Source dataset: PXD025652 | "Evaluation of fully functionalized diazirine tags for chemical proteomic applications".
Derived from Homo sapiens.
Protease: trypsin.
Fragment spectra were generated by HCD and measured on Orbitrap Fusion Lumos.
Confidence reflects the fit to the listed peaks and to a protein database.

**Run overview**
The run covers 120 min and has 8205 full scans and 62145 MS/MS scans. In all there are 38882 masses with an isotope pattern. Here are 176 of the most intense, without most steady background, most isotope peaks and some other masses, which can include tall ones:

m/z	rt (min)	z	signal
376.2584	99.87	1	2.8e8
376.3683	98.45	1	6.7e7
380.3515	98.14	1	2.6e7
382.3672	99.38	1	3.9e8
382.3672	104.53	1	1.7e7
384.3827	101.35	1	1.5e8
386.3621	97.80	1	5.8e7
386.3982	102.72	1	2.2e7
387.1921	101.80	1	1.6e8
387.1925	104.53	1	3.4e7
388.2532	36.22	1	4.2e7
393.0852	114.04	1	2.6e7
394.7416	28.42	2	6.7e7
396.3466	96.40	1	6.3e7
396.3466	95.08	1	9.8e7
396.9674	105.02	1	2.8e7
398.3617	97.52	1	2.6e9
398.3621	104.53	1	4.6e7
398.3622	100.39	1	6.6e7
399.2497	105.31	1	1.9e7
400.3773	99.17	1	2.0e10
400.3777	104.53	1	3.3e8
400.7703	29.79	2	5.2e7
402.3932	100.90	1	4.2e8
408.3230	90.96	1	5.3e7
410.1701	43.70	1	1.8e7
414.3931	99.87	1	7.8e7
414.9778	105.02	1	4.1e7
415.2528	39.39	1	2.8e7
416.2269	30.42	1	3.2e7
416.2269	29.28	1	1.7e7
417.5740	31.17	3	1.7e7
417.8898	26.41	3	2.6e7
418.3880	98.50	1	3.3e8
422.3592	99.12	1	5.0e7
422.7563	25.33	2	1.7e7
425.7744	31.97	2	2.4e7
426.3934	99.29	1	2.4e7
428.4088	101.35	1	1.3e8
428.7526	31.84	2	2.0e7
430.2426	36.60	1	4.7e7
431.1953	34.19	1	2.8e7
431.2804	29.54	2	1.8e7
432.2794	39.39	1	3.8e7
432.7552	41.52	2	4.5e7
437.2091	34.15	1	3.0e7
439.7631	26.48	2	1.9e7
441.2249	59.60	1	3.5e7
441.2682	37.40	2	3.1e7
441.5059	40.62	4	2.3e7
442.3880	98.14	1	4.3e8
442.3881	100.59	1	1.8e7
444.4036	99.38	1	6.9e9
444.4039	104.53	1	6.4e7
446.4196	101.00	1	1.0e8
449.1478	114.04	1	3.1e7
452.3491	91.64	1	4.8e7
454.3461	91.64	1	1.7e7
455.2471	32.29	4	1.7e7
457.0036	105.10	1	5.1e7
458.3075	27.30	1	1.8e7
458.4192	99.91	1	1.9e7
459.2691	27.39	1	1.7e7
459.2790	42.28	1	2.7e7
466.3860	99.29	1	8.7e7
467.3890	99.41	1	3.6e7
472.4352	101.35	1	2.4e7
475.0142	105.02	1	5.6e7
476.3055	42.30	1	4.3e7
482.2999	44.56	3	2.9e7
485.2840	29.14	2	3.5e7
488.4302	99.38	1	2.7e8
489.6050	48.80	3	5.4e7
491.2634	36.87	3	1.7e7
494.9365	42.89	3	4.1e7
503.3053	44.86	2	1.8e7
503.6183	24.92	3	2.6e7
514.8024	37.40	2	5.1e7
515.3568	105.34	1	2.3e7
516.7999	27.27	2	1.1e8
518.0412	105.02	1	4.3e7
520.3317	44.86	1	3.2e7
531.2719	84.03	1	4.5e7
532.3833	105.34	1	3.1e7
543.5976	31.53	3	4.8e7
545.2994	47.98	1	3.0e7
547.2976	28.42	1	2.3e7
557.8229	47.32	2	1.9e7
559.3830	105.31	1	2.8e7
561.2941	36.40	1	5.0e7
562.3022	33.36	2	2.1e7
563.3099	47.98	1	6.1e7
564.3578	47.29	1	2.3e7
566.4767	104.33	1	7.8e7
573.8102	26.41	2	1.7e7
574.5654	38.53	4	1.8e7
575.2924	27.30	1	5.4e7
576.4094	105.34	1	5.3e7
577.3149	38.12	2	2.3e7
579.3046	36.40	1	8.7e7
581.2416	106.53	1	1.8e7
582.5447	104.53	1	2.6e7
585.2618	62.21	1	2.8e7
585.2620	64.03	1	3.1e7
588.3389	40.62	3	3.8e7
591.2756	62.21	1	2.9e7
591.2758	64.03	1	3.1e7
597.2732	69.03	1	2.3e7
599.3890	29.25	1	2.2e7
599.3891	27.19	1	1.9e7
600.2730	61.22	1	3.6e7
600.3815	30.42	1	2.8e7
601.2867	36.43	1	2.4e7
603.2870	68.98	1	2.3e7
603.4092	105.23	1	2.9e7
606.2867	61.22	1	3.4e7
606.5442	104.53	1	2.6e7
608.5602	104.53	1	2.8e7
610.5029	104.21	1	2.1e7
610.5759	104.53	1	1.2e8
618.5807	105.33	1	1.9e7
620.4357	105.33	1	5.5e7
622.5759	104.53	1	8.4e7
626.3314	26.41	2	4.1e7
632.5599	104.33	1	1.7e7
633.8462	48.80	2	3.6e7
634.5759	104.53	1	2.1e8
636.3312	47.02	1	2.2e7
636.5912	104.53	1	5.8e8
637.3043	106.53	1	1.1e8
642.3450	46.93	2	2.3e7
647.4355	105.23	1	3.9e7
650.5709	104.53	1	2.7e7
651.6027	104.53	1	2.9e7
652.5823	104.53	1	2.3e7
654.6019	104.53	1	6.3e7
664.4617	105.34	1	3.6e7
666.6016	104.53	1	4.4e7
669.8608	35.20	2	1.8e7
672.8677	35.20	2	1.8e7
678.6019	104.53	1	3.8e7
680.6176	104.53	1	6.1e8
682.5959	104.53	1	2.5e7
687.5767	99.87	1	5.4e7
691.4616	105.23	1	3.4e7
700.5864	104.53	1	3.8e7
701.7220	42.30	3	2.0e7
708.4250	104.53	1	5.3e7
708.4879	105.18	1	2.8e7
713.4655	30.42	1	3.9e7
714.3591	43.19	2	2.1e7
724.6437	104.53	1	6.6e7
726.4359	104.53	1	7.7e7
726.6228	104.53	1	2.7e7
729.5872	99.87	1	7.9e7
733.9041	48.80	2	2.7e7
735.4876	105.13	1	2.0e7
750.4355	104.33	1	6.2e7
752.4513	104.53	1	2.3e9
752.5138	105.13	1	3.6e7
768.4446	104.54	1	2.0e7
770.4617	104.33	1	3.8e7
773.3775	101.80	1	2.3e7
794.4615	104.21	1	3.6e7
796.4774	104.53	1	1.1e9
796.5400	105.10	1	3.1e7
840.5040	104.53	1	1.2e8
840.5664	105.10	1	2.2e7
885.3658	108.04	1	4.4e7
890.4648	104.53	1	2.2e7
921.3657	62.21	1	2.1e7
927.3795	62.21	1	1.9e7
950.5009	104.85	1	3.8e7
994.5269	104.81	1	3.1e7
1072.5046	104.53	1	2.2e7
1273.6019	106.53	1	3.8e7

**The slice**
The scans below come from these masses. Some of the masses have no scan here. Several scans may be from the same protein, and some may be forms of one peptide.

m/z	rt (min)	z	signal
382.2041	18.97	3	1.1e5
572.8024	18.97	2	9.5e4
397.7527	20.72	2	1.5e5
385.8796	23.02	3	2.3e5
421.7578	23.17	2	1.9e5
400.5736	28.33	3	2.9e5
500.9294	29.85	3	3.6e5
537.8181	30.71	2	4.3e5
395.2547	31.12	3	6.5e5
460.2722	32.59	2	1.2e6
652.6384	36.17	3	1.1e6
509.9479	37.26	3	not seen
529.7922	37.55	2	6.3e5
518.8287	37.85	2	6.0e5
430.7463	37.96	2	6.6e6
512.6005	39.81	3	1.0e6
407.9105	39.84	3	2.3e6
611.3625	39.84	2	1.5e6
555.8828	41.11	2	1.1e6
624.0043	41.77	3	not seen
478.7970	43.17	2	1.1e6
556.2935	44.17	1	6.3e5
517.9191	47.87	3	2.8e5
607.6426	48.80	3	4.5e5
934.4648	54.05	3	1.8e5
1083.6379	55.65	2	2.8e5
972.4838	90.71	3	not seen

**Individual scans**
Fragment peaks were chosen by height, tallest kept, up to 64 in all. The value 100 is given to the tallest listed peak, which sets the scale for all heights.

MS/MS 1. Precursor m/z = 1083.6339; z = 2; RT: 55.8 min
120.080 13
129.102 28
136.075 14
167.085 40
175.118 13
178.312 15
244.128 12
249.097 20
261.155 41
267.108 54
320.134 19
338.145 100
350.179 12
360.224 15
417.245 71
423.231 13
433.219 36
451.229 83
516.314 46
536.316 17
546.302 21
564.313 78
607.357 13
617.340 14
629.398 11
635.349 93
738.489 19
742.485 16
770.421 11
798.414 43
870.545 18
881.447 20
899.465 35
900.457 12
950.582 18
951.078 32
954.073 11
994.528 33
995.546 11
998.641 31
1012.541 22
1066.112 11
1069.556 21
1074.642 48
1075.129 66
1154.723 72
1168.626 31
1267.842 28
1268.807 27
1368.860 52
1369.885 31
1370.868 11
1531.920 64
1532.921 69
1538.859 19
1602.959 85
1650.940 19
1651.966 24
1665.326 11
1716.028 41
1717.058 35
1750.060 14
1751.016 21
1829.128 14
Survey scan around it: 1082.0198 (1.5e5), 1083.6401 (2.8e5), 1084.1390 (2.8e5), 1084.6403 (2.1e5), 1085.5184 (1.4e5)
Suggested sequence: EHALLAYTLGVKQLIVGVNK
Probability correct: 99%
Runners-up: nothing close
From: Elongation factor 1-alpha 1 (EEF1A1, P68104) (or a close relative)
Peak labels:
129.102	y1-H2O
136.075	immonium Y
244.128	y2-NH3
249.097	b2-H2O
261.155	y2
267.108	b2
320.134	b3-H2O
338.145	b3
360.224	y3
417.245	y4
433.219	b4-H2O
451.229	b4
516.314	y5
536.316	a5
546.302	b5-H2O
564.313	b5
607.357	a6
617.340	b6-H2O
629.398	y6
635.349	b6
742.485	y7
770.421	a7
798.414	b7
870.545	y8
881.447	b8-H2O
899.465	b8
950.582	y18^2
951.078	y18^2 M+1
994.528	b9-H2O
998.641	y9
1012.541	b9
1069.556	b10
1074.642	p-H2O^2
1075.129	p-NH3^2
1154.723	y11
1168.626	b11
1368.860	y13
1531.920	y14
1532.921	y14 M+1
1602.959	y15
1650.940	b15
1716.028	y16
1829.128	y17

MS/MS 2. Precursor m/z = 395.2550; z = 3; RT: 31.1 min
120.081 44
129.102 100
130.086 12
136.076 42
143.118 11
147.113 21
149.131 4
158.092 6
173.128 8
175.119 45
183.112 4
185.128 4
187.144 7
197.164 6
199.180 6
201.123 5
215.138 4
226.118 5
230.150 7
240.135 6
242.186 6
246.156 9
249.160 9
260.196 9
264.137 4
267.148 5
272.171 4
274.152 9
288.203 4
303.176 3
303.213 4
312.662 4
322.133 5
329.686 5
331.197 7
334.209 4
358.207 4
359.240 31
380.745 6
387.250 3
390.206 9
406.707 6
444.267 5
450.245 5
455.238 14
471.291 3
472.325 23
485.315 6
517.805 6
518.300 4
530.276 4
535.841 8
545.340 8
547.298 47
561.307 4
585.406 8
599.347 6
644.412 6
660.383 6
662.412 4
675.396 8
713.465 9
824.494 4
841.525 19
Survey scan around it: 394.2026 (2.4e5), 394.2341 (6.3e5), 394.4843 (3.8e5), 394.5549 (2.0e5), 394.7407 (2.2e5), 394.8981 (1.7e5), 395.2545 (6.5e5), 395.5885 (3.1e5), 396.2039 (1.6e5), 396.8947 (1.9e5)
Suggested sequence: LTKQQLILAR
Probability correct: 99%
Runners-up: nothing close
From: 26S proteasome non-ATPase regulatory subunit 8 (PSMD8, P48556)
Peak labels:
158.092	y1-NH3
175.119	y1
187.144	a2
215.138	b2
246.156	y2
358.207	int TKQ
359.240	y3
471.291	b4
472.325	y4
485.315	y8^2
535.841	y9^2
585.406	y5
599.347	b5
713.465	y6
824.494	y7-NH3
841.525	y7

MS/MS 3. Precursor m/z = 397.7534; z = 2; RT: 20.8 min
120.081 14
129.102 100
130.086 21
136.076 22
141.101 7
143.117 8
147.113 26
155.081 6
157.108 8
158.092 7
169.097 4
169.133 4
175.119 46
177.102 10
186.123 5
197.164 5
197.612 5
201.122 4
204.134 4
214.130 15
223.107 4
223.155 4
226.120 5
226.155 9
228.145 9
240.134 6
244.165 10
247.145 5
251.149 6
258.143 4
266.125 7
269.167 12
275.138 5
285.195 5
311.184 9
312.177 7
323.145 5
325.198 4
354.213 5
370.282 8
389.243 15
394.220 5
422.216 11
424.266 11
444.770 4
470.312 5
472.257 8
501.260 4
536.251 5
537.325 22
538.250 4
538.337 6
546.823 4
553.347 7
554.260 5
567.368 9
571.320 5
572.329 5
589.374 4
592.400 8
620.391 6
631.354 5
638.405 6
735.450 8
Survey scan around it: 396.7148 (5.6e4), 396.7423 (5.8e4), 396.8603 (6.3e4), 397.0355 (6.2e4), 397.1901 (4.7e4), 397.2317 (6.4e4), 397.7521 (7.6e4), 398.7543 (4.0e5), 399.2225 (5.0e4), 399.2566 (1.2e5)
Suggested sequence: RAPVPVR
Probability correct: 99%
Runners-up: nothing close
From: Interleukin enhancer-binding factor 3 (ILF3, Q12906)
Peak labels:
157.108	y1-H2O
158.092	y1-NH3
175.119	y1
228.145	b2
311.184	y6-NH3^2
325.198	b3
354.213	y3-NH3
389.243	p-NH3^2
424.266	b4
470.312	y4
567.368	y5
620.391	b6
638.405	y6

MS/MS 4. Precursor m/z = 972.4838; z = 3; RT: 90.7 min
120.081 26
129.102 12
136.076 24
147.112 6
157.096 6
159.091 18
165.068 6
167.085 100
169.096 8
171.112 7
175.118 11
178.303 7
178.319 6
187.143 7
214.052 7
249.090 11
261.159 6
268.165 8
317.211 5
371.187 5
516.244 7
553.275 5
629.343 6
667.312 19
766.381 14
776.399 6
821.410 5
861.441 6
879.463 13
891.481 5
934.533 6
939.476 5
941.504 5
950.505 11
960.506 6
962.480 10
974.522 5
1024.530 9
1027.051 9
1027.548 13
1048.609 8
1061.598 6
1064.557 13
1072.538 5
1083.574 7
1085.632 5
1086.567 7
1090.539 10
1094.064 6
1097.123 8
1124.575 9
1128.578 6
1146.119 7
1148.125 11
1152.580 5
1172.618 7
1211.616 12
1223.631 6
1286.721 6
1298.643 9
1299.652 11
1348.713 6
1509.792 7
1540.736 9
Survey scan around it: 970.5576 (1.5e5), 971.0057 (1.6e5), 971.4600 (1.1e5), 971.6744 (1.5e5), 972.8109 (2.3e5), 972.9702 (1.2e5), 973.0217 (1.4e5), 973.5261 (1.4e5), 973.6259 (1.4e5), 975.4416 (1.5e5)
Suggested sequence: TM[Oxidation]PAVIFWQWVNQSFNALVNYTNR
Probability correct: 99%
Runners-up: nothing close
From: Sideroflexin-2 (SFXN2, Q96NB2)
Peak labels:
120.081	immonium F
136.076	immonium Y
159.091	immonium W
175.118	y1
249.090	b2
268.165	int PAV
516.244	b5
553.275	y4
667.312	y5
766.381	y6
776.399	b7
861.441	y7-H2O
879.463	y7
950.505	y8
962.480	b8
1064.557	y9
1072.538	b9-H2O
1090.539	b9
1211.616	y10
1298.643	y11
1299.652	y11 M+1
1540.736	y13

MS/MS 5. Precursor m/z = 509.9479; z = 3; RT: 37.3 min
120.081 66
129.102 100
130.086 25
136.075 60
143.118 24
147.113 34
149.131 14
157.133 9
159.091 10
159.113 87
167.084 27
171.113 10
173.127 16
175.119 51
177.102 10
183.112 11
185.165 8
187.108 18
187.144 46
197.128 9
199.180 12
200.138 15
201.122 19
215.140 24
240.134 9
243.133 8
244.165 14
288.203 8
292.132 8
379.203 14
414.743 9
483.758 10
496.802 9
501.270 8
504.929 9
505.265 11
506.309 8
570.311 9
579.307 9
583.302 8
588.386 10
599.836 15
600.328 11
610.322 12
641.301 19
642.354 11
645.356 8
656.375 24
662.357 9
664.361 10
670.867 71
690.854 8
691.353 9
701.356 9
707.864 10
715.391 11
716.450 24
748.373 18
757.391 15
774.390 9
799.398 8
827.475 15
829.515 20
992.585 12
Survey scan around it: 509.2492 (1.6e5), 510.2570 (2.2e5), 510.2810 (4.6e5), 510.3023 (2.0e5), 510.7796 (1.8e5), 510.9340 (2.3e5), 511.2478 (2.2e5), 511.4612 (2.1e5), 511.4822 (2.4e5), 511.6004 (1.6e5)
Suggested sequence: SVGGSFYLQSKVVR as its M+1 isotope
Probability correct: 99%
Runners-up: nothing close
From: Mitochondrial import inner membrane translocase subunit TIM16 (PAM16, Q9Y3D7) (or a close relative)
Peak labels:
120.081	immonium F
136.075	immonium Y
159.113	a2
175.119	y1
187.108	b2
496.802	y8^2
588.386	y5
642.354	y11^2
662.357	y12-NH3^2
670.867	y12^2
716.450	y6
829.515	y7
992.585	y8

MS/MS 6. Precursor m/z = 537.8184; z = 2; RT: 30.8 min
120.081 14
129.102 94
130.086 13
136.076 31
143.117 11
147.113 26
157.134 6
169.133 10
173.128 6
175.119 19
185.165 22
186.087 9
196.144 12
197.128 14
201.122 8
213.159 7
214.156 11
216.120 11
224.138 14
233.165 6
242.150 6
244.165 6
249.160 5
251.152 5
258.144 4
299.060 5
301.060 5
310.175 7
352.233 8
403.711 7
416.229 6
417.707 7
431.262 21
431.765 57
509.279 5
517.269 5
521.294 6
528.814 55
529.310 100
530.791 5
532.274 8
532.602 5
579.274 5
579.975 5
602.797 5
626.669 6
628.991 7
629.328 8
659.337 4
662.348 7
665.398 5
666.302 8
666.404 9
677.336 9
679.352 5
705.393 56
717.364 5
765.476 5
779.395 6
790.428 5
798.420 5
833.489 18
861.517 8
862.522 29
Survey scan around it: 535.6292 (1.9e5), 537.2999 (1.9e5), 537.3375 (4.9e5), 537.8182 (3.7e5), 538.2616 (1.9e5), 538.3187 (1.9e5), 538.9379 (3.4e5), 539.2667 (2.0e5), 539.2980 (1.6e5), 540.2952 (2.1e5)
Suggested sequence: QLKPGLQYK
Probability correct: 95%
Runners-up: nothing close
From: Interleukin enhancer-binding factor 3 (ILF3, Q12906)
Peak labels:
129.102	y1-H2O
130.086	y1-NH3
136.076	immonium Y
147.113	y1
214.156	a2
224.138	b2-H2O
242.150	b2
310.175	y2
352.233	b3-H2O
528.814	p-H2O^2
529.310	p-NH3^2
705.393	y6
833.489	y7

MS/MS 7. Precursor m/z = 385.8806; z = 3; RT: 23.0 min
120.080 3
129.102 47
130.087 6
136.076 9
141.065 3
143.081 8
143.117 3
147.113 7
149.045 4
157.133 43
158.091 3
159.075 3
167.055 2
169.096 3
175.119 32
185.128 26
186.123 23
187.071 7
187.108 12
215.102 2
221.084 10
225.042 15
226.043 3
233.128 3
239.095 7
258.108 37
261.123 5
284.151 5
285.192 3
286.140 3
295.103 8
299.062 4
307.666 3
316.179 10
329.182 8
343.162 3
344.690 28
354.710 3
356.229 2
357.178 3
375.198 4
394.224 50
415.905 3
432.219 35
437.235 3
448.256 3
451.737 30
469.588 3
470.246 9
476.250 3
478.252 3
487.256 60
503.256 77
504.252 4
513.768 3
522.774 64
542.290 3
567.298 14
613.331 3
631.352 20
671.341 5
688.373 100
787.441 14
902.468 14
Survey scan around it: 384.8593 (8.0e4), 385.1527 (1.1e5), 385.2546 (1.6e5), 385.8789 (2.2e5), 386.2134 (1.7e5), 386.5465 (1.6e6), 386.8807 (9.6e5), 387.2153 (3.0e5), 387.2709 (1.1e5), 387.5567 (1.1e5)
Suggested sequence: KSPYLPSAHR
Probability correct: 90%
Runners-up: nothing close
From: Tubulin gamma-2 chain (TUBG2, Q9NRH3) (or a close relative)
Peak labels:
136.076	immonium Y
158.091	y1-NH3
175.119	y1
284.151	y5^2
285.192	a3
448.256	a4
470.246	y4
476.250	b4
567.298	y5
Probable co-eluting peptide: LAADVGKAGAER (3+, m/z 386.55): b2 185.128, y3 375.198, y4 432.219, y5 503.256, y6 631.352, y7 688.373, y8 787.441, y9 902.468

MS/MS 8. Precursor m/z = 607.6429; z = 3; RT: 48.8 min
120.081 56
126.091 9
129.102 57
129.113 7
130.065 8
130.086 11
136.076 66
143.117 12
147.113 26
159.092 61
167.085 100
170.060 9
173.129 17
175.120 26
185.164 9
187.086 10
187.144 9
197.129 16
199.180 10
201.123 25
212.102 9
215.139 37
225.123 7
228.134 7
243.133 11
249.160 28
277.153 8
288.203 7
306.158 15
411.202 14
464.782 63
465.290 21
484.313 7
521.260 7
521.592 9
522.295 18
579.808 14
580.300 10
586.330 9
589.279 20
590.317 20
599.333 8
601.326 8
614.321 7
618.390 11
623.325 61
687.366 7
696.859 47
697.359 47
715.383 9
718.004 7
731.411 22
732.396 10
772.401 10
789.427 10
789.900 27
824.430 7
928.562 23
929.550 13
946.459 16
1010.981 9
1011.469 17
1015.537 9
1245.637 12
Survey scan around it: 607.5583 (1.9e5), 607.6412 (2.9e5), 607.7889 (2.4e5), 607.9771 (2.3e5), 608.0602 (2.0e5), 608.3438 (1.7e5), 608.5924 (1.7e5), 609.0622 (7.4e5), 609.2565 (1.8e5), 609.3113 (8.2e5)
Suggested sequence: ELWFSDDPNVTKTLR
Probability correct: 99%
Runners-up: nothing close
From: Apoptosis-inducing factor 1, mitochondrial (AIFM1, O95831)
Peak labels:
120.081	immonium F
129.113	immonium R
159.092	immonium W
175.120	y1
215.139	a2
225.123	b2-H2O
243.133	b2
288.203	y2
411.202	b3-H2O
464.782	y8^2
522.295	y9^2
579.808	y10^2
614.321	y11-H2O^2
618.390	y5
623.325	y11^2
696.859	y12^2
697.359	y12^2 M+1
789.900	y13^2
928.562	y8
1245.637	y11

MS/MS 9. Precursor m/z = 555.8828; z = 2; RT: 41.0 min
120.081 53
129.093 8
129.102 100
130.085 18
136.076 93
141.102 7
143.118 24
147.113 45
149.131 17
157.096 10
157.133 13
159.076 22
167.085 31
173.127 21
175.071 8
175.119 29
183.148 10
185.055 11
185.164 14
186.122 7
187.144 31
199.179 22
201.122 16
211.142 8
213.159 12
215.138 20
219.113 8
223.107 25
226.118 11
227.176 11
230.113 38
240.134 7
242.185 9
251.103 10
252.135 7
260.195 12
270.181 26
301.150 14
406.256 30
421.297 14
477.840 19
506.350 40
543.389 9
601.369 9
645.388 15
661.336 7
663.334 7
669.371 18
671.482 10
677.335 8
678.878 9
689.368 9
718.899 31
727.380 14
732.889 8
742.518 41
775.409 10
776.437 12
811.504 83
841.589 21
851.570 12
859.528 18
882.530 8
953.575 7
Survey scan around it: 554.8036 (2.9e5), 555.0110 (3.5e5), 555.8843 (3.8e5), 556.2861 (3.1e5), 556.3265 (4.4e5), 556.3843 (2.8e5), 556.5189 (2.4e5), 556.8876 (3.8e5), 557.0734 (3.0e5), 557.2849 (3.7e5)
Suggested sequence: VGLVAKGLLLK
Probability correct: 99%
Runners-up: nothing close
From: Interleukin enhancer-binding factor 3 (ILF3, Q12906)
Peak labels:
129.102	a2
130.085	y1-NH3
147.113	y1
157.096	b2
242.185	a3
260.195	y2
270.181	b3
421.297	y8^2
477.840	y9^2
506.350	y10^2
543.389	y5
671.482	y6
742.518	y7
841.589	y8
851.570	b9

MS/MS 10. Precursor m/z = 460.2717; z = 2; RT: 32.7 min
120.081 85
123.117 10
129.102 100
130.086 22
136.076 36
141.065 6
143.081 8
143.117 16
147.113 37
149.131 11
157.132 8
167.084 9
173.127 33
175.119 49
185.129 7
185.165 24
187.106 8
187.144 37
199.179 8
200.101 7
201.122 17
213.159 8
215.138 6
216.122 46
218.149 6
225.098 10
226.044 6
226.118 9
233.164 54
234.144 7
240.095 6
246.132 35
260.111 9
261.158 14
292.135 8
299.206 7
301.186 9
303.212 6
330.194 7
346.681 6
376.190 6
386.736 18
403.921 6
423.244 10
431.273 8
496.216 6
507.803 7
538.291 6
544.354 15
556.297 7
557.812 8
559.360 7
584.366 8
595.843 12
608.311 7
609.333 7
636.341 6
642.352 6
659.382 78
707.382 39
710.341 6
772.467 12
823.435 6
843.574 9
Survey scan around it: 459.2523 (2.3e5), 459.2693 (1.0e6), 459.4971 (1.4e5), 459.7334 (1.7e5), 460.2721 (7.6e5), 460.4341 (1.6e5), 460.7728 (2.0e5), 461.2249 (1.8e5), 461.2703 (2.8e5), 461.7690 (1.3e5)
Suggested sequence: FLDIQKR
Probability correct: 99%
Runners-up: nothing close
From: NADH dehydrogenase [ubiquinone] iron-sulfur protein 5 (NDUFS5, O43920)
Peak labels:
120.081	immonium F
175.119	y1
233.164	a2
261.158	b2
303.212	y2
330.194	y5^2
376.190	b3
386.736	y6^2
431.273	y3
544.354	y4
642.352	y5-NH3
659.382	y5
772.467	y6

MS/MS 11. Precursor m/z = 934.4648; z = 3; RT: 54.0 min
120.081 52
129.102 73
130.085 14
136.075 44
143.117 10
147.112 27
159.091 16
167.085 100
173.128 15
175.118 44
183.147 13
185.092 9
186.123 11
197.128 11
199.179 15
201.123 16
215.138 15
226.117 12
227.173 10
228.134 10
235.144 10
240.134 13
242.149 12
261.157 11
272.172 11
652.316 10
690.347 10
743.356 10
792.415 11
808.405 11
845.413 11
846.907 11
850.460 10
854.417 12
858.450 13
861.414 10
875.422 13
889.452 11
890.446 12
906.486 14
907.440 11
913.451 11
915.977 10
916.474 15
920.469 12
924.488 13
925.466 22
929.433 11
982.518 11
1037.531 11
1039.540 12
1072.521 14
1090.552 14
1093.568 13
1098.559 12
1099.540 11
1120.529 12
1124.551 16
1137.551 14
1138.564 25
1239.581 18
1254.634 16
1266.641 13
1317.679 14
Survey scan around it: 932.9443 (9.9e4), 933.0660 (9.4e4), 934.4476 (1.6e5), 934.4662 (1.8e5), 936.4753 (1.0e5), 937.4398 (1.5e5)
Suggested sequence: FIATSSASQLSPTELTEMRNDLFNK as its M+1 isotope
Probability correct: 60%
Runners-up: nothing close
From: Large ribosomal subunit protein mL39 (MRPL39, Q9NYK5), if the peptide is right
Peak labels:
120.081	immonium F
129.102	y1-H2O
130.085	y1-NH3
147.112	y1
261.157	b2
845.413	y14-H2O^2
854.417	y14^2
875.422	b9-H2O
889.452	y7-NH3
906.486	y7
1037.531	y8
1093.568	b11

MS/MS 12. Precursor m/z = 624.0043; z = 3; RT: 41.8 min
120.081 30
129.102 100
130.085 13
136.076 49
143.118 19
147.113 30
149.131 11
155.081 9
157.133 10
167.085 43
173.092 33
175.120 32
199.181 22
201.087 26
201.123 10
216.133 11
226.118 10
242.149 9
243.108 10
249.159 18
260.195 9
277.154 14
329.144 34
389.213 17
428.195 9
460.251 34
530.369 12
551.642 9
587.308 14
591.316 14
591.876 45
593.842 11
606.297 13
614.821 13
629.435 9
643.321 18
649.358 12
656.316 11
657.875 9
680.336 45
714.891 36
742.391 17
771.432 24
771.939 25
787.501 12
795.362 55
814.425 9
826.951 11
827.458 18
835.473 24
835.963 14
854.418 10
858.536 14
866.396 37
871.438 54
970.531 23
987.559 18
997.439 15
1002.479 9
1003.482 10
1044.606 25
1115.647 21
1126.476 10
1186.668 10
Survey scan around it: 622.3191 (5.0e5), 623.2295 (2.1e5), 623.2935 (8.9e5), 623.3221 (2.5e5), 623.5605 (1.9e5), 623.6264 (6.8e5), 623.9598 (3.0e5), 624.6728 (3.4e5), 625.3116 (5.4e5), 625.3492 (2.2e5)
Suggested sequence: AEQINQAAGEASAVLAKAK
Probability correct: 99%
Runners-up: nothing close
From: Stomatin-like protein 2, mitochondrial (STOML2, Q9UJZ1)
Peak labels:
129.102	y1-H2O
130.085	y1-NH3
147.113	y1
173.092	a2
201.087	b2
201.123	y2-NH3
329.144	b3
530.369	y5
593.842	y13^2
629.435	y6
649.358	y14-NH3^2
657.875	y14^2
714.891	y15^2
771.432	y16^2
771.939	y16^2 M+1
787.501	y8
826.951	y17-NH3^2
827.458	y17-NH3^2 M+1
835.473	y17^2
858.536	y9
866.396	b9-NH3
1044.606	y11
1115.647	y12
1186.668	y13
Probable co-eluting peptide: SKPGAAMVEMADGYAVDR (3+, m/z 623.29): y1 175.120, b2 216.133, y3 389.213, y4 460.251, b7 643.321, y6 680.336, b8 742.391, y7 795.362, b9 871.438, y9 997.439, b10 1002.479, y10 1126.476

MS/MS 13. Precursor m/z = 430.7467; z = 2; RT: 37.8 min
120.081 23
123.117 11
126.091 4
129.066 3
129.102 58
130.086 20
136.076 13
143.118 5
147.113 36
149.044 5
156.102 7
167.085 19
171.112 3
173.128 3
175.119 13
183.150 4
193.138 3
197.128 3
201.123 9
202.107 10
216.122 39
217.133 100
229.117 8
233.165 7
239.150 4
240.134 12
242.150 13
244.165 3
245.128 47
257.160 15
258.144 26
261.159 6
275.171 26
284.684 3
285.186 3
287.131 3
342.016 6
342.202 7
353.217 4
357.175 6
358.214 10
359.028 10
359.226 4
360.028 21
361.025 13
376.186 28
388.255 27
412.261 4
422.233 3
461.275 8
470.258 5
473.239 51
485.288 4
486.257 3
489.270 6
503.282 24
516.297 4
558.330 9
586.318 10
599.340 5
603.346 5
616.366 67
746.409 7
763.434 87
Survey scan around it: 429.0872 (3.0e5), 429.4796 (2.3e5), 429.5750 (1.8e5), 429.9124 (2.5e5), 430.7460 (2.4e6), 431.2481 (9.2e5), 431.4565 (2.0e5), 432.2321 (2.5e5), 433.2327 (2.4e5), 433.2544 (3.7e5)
Suggested sequence: PFLDIQK
Probability correct: 99%
Runners-up: nothing close
From: NADH dehydrogenase [ubiquinone] iron-sulfur protein 5 (NDUFS5, O43920)
Peak labels:
120.081	immonium F
129.102	y1-H2O
130.086	y1-NH3
147.113	y1
201.123	int LD-CO
217.133	a2
229.117	int LD
233.165	int FL-CO
242.150	int IQ
245.128	b2
257.160	y2-H2O
258.144	y2-NH3
261.159	int FL
275.171	y2
342.202	int LDI
357.175	int DIQ
358.214	b3
376.186	int FLD
388.255	y3
422.233	p-NH3^2
470.258	int LDIQ
473.239	b4
486.257	y4-NH3
489.270	int FLDI
503.282	y4
558.330	a5
586.318	b5
599.340	y5-NH3
616.366	y5
746.409	y6-NH3
763.434	y6

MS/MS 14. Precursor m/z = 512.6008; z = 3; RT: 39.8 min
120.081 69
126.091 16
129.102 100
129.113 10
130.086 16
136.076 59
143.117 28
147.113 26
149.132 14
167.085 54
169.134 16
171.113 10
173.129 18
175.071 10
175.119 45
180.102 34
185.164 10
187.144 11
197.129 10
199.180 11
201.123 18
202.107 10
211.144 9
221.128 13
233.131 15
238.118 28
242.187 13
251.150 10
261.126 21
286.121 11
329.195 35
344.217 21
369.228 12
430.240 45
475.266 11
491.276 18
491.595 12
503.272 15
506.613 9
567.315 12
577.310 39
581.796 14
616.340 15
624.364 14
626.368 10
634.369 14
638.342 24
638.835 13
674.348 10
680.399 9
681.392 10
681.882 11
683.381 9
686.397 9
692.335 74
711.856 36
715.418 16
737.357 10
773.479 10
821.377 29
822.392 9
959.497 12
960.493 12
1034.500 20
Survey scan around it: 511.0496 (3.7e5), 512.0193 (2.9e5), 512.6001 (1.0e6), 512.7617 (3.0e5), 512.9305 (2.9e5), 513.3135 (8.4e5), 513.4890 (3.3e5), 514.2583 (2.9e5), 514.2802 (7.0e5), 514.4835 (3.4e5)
Suggested sequence: IM[Oxidation]LKNVEDFTGPR
Probability correct: 99%
Runners-up: nothing close
From: Signal peptidase complex subunit 3 (SPCS3, P61009)
Peak labels:
120.081	immonium F
129.113	immonium R
175.119	y1
197.129	b2-CH4SO
233.131	a2
261.126	b2
329.195	y3
430.240	y4
577.310	y5
581.796	y10^2
616.340	b5
638.342	y11^2
692.335	y6
711.856	y12^2
715.418	b6
821.377	y7
959.497	b8
960.493	b8 M+1
1034.500	y9

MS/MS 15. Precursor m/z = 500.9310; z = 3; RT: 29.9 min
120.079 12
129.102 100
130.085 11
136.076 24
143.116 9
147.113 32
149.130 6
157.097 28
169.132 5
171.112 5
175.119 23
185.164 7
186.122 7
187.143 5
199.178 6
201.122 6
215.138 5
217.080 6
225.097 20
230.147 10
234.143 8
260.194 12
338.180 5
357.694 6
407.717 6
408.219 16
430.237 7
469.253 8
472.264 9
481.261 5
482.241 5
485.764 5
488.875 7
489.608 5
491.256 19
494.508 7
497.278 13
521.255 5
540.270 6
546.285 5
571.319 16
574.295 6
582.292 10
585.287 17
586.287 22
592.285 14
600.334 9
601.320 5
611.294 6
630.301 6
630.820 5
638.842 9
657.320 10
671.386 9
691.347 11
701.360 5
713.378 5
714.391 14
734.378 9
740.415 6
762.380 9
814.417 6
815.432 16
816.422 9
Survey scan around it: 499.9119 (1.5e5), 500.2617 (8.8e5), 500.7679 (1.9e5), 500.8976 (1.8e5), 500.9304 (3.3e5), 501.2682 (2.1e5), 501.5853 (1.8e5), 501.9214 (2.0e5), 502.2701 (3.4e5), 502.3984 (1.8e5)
Suggested sequence: SHIMAAKAVANTMR
Probability correct: 99%
Runners-up: nothing close
From: T-complex protein 1 subunit epsilon (CCT5, P48643)
Peak labels:
175.119	y1
225.097	b2
338.180	b3
472.264	y9-H2O^2
481.261	y9^2
521.255	y4
540.270	b5
592.285	y5
611.294	b6
638.842	y12^2
691.347	y6
762.380	y7

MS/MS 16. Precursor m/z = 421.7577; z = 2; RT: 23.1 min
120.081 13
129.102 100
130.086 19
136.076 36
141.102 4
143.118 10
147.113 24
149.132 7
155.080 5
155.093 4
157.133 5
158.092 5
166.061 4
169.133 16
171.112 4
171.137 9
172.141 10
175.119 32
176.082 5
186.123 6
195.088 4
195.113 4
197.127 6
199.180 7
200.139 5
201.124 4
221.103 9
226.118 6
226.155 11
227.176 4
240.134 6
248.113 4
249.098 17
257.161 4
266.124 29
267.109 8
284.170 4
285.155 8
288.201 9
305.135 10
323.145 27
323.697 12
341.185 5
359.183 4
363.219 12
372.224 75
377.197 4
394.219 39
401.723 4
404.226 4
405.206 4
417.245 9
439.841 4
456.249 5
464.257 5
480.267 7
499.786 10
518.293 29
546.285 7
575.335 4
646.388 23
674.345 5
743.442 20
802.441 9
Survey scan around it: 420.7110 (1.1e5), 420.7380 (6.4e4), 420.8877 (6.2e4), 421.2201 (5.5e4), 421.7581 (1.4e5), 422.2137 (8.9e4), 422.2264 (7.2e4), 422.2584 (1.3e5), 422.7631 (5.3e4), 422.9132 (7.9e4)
Suggested sequence: VPKTEIR
Probability correct: 99%
Runners-up: nothing close
From: Small ribosomal subunit protein eS24 (RPS24, P62847)
Peak labels:
158.092	y1-NH3
169.133	a2
175.119	y1
197.127	b2
288.201	y2
323.697	y5^2
363.219	y6-H2O^2
372.224	y6^2
417.245	y3
518.293	y4
646.388	y5
743.442	y6

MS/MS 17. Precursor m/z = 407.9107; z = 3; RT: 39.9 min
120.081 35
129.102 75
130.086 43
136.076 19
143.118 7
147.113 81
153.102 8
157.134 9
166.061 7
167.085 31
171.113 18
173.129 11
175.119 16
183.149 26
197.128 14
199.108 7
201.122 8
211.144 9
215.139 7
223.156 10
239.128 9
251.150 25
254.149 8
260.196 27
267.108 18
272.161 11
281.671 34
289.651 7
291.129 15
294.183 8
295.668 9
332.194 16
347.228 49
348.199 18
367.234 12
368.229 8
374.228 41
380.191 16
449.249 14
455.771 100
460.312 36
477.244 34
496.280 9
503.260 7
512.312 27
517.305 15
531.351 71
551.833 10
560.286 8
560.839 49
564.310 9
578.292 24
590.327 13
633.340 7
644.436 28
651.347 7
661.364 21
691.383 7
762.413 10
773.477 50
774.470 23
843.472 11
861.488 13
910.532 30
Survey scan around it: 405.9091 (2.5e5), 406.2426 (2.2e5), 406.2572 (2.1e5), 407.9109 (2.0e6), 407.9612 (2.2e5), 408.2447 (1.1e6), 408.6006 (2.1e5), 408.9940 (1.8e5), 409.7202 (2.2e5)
Suggested sequence: TPLHEIALSIK
Probability correct: 99%
Runners-up: nothing close
From: ATP-dependent RNA helicase A (DHX9, Q08211)
Peak labels:
129.102	y1-H2O
130.086	y1-NH3
147.113	y1
171.113	a2
173.129	int LS-CO
183.149	int PL-CO
199.108	b2
201.122	int LS
211.144	int PL
223.156	int LH-CO
251.150	int LH
254.149	int ALS-H2O
260.196	y2
267.108	int HE
272.161	int ALS
289.651	b5^2
294.183	b3-H2O
347.228	y3
374.228	y10^3
380.191	int LHE
449.249	b4
455.771	y8^2
460.312	y4
477.244	int PLHE
512.312	y9^2
531.351	y5
551.833	y10-H2O^2
560.286	b5-H2O
560.839	y10^2
578.292	b5
590.327	int PLHEI
644.436	y6
661.364	int PLHEIA
691.383	b6
762.413	b7
773.477	y7
910.532	y8

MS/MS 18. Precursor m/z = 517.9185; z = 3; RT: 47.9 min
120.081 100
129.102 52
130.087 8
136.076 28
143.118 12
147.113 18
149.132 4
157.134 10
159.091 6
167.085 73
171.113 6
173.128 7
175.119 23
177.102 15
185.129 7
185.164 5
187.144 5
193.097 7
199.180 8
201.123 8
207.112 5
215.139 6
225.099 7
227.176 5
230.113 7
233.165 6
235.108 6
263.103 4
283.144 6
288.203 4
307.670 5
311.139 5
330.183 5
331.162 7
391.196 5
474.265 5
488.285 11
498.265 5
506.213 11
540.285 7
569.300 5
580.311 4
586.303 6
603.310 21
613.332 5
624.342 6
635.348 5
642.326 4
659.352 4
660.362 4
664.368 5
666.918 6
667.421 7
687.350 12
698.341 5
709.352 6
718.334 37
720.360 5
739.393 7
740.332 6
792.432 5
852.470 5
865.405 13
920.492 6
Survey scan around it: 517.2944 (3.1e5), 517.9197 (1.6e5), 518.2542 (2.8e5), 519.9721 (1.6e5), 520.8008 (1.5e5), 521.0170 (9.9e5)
Suggested sequence: TKYFFFDDGNGLK
Probability correct: 99%
Runners-up: nothing close
From: Signal peptidase complex subunit 3 (SPCS3, P61009)
Peak labels:
120.081	immonium F
129.102	y1-H2O
130.087	y1-NH3
136.076	immonium Y
147.113	y1
488.285	y5
540.285	b4
586.303	int KYFF
603.310	y6
659.352	a5
687.350	b5
718.334	y7
865.405	y8

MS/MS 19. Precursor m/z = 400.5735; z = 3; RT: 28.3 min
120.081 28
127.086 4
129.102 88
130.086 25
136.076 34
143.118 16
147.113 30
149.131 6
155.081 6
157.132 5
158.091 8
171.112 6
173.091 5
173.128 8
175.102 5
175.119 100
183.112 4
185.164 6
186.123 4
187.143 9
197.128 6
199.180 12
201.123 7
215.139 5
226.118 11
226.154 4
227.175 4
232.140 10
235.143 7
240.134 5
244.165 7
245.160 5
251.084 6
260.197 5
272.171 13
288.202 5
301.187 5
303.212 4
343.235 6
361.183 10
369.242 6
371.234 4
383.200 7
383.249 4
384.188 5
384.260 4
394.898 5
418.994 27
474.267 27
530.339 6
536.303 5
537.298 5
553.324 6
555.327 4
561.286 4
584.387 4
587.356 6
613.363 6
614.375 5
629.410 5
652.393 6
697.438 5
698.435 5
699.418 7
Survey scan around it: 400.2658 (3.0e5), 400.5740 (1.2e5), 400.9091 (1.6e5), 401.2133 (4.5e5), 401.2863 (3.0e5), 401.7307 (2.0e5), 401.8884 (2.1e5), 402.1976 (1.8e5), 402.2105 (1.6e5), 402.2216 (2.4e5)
Suggested sequence: KELNKILEGR
Probability correct: 99%
Runners-up: nothing close
From: Dihydrolipoyllysine-residue acetyltransferase component of pyruvate dehydrogenase complex, mitochondrial (DLAT, P10515)
Peak labels:
158.091	y1-NH3
175.119	y1
232.140	y2
240.134	b2-H2O
343.235	a3
361.183	y3
371.234	b3
394.898	p-NH3^3
474.267	y4
536.303	y9^2
587.356	y5
613.363	b5
697.438	y6-H2O

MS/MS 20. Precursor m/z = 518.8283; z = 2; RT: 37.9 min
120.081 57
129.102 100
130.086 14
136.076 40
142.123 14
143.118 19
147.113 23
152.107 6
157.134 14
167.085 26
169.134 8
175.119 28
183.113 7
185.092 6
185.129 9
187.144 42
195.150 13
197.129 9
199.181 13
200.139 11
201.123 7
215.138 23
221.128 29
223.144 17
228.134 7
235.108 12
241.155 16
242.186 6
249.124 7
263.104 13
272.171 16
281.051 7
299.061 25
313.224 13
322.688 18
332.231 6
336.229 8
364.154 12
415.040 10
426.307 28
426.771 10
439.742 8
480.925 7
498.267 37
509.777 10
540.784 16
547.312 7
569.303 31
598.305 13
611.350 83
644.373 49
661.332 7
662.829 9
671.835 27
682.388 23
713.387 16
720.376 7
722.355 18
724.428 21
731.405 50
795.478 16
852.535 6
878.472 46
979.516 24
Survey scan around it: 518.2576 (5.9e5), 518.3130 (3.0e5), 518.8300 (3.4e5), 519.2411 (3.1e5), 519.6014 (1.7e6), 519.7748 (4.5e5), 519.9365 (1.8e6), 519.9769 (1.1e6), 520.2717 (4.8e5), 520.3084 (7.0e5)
Suggested sequence: LAKLPIEPR
Probability correct: 95%
Runners-up: nothing close
From: ATP-dependent RNA helicase A (DHX9, Q08211)
Peak labels:
157.134	a2
175.119	y1
185.129	b2
272.171	y2
313.224	b3
426.307	b4
426.771	y7^2
611.350	y5
724.428	y6
852.535	y7

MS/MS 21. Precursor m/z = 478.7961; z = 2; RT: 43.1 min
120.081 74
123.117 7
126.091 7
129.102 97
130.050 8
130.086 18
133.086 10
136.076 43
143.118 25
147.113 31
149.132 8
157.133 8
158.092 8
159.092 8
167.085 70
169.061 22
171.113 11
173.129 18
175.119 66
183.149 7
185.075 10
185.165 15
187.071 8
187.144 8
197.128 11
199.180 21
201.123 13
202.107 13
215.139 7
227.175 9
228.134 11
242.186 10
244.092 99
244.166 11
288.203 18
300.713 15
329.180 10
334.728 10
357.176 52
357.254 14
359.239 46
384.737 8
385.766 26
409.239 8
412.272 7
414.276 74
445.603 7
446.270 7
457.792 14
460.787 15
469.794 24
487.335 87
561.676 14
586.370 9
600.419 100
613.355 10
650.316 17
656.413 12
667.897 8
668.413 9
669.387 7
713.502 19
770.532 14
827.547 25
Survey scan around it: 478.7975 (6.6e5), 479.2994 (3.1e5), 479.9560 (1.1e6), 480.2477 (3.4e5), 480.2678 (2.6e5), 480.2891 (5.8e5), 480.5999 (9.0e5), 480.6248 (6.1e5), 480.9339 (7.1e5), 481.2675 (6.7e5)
Suggested sequence: [Acetyl]-SGGLLKALR
Probability correct: 99%
Runners-up: nothing close
From: Nuclear cap-binding protein subunit 2 (NCBP2, P52298)
Peak labels:
130.050	b1
143.118	int GL-CO
158.092	y1-NH3
169.061	b2-H2O
171.113	int GL
175.119	y1
187.071	b2
199.180	int LL-CO
227.175	int LL
228.134	int GGL
242.186	int LK
244.092	b3
288.203	y2
300.713	y5^2
329.180	a4
357.176	b4
357.254	y6^2
359.239	y3
385.766	y7^2
414.276	y8^2
469.794	p-H2O^2
487.335	y4
600.419	y5
669.387	b7
713.502	y6
827.547	y8

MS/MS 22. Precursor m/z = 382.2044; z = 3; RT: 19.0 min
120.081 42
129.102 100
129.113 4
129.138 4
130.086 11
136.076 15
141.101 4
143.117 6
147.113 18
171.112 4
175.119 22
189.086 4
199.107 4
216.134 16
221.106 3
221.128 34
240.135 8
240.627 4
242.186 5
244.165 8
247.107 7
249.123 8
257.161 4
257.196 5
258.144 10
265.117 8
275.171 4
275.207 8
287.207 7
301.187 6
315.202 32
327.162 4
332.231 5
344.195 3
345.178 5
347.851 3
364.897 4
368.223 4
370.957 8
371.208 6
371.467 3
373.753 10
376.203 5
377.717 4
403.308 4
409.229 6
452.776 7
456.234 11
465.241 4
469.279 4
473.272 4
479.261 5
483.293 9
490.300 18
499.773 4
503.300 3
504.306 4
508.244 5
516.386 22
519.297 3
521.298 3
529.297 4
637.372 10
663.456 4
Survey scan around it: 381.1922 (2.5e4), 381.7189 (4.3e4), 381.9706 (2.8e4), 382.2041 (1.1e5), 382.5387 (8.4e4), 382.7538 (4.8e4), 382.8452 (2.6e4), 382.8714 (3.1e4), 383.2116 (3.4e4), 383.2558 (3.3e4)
Suggested sequence: SKEYFSKQK
Probability correct: 99%
Runners-up: nothing close
From: Peroxiredoxin-1 (PRDX1, Q06830)
Peak labels:
120.081	immonium F
129.102	y1-H2O
130.086	y1-NH3
136.076	immonium Y
147.113	y1
199.107	b2-NH3
216.134	b2
257.161	y2-H2O
258.144	y2-NH3
275.171	y2
327.162	b3-H2O
344.195	int SKQ
345.178	b3
376.203	p-H2O^3
456.234	y7-H2O^2
465.241	y7^2
473.272	y4-NH3
490.300	y4
508.244	b4
529.297	y8^2
637.372	y5

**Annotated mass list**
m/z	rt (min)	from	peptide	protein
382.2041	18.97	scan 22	SKEYFSKQK	PRDX1
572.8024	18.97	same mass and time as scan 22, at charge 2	SKEYFSKQK	PRDX1
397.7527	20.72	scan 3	RAPVPVR	ILF3
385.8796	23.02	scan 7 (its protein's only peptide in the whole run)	KSPYLPSAHR	TUBG2 (or a close relative) (rests on one peptide)
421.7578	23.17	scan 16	VPKTEIR	RPS24
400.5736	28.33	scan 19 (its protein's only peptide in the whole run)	KELNKILEGR	DLAT (rests on one peptide)
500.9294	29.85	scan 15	SHIMAAKAVANTMR	CCT5
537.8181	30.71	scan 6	QLKPGLQYK	ILF3
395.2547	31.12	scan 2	LTKQQLILAR	PSMD8
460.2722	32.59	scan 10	FLDIQKR	NDUFS5
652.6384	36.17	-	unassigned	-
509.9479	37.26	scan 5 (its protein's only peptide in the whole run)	SVGGSFYLQSKVVR as its M+1 isotope	PAM16 (or a close relative) (rests on one peptide)
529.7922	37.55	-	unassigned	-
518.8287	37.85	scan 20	LAKLPIEPR	DHX9
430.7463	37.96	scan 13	PFLDIQK	NDUFS5
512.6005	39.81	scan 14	IM[Oxidation]LKNVEDFTGPR	SPCS3
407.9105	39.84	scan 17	TPLHEIALSIK	DHX9
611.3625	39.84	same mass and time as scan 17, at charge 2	TPLHEIALSIK	DHX9
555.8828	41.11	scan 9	VGLVAKGLLLK	ILF3
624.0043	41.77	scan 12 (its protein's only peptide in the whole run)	AEQINQAAGEASAVLAKAK	STOML2 (rests on one peptide)
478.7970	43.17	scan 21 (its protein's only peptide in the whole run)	[Acetyl]-SGGLLKALR	NCBP2 (rests on one peptide)
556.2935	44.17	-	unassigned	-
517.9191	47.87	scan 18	TKYFFFDDGNGLK	SPCS3
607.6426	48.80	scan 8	ELWFSDDPNVTKTLR	AIFM1
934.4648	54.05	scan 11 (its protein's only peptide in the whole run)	FIATSSASQLSPTELTEMRNDLFNK as its M+1 isotope (uncertain)	MRPL39, if the peptide is right (rests on one peptide)
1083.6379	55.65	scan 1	EHALLAYTLGVKQLIVGVNK	EEF1A1 (or a close relative)
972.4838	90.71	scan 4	TM[Oxidation]PAVIFWQWVNQSFNALVNYTNR	SFXN2

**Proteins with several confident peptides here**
- Scans 3, 6 and 9: 3 peptides of Interleukin enhancer-binding factor 3 (ILF3, Q12906). These scans cover residues 95-105, 411-419 and 603-609 of its 894 residues.
- Scans 10 and 13: 2 peptides of NADH dehydrogenase [ubiquinone] iron-sulfur protein 5 (NDUFS5, O43920). These scans cover residues 2-9 of its 106 residues.
- Scans 14 and 18: 2 peptides of Signal peptidase complex subunit 3 (SPCS3, P61009). These scans cover residues 46-58 and 125-137 of its 180 residues.
- Scans 17 and 20: 2 peptides of ATP-dependent RNA helicase A (DHX9, Q08211). These scans cover residues 796-806 and 855-863 of its 1270 residues.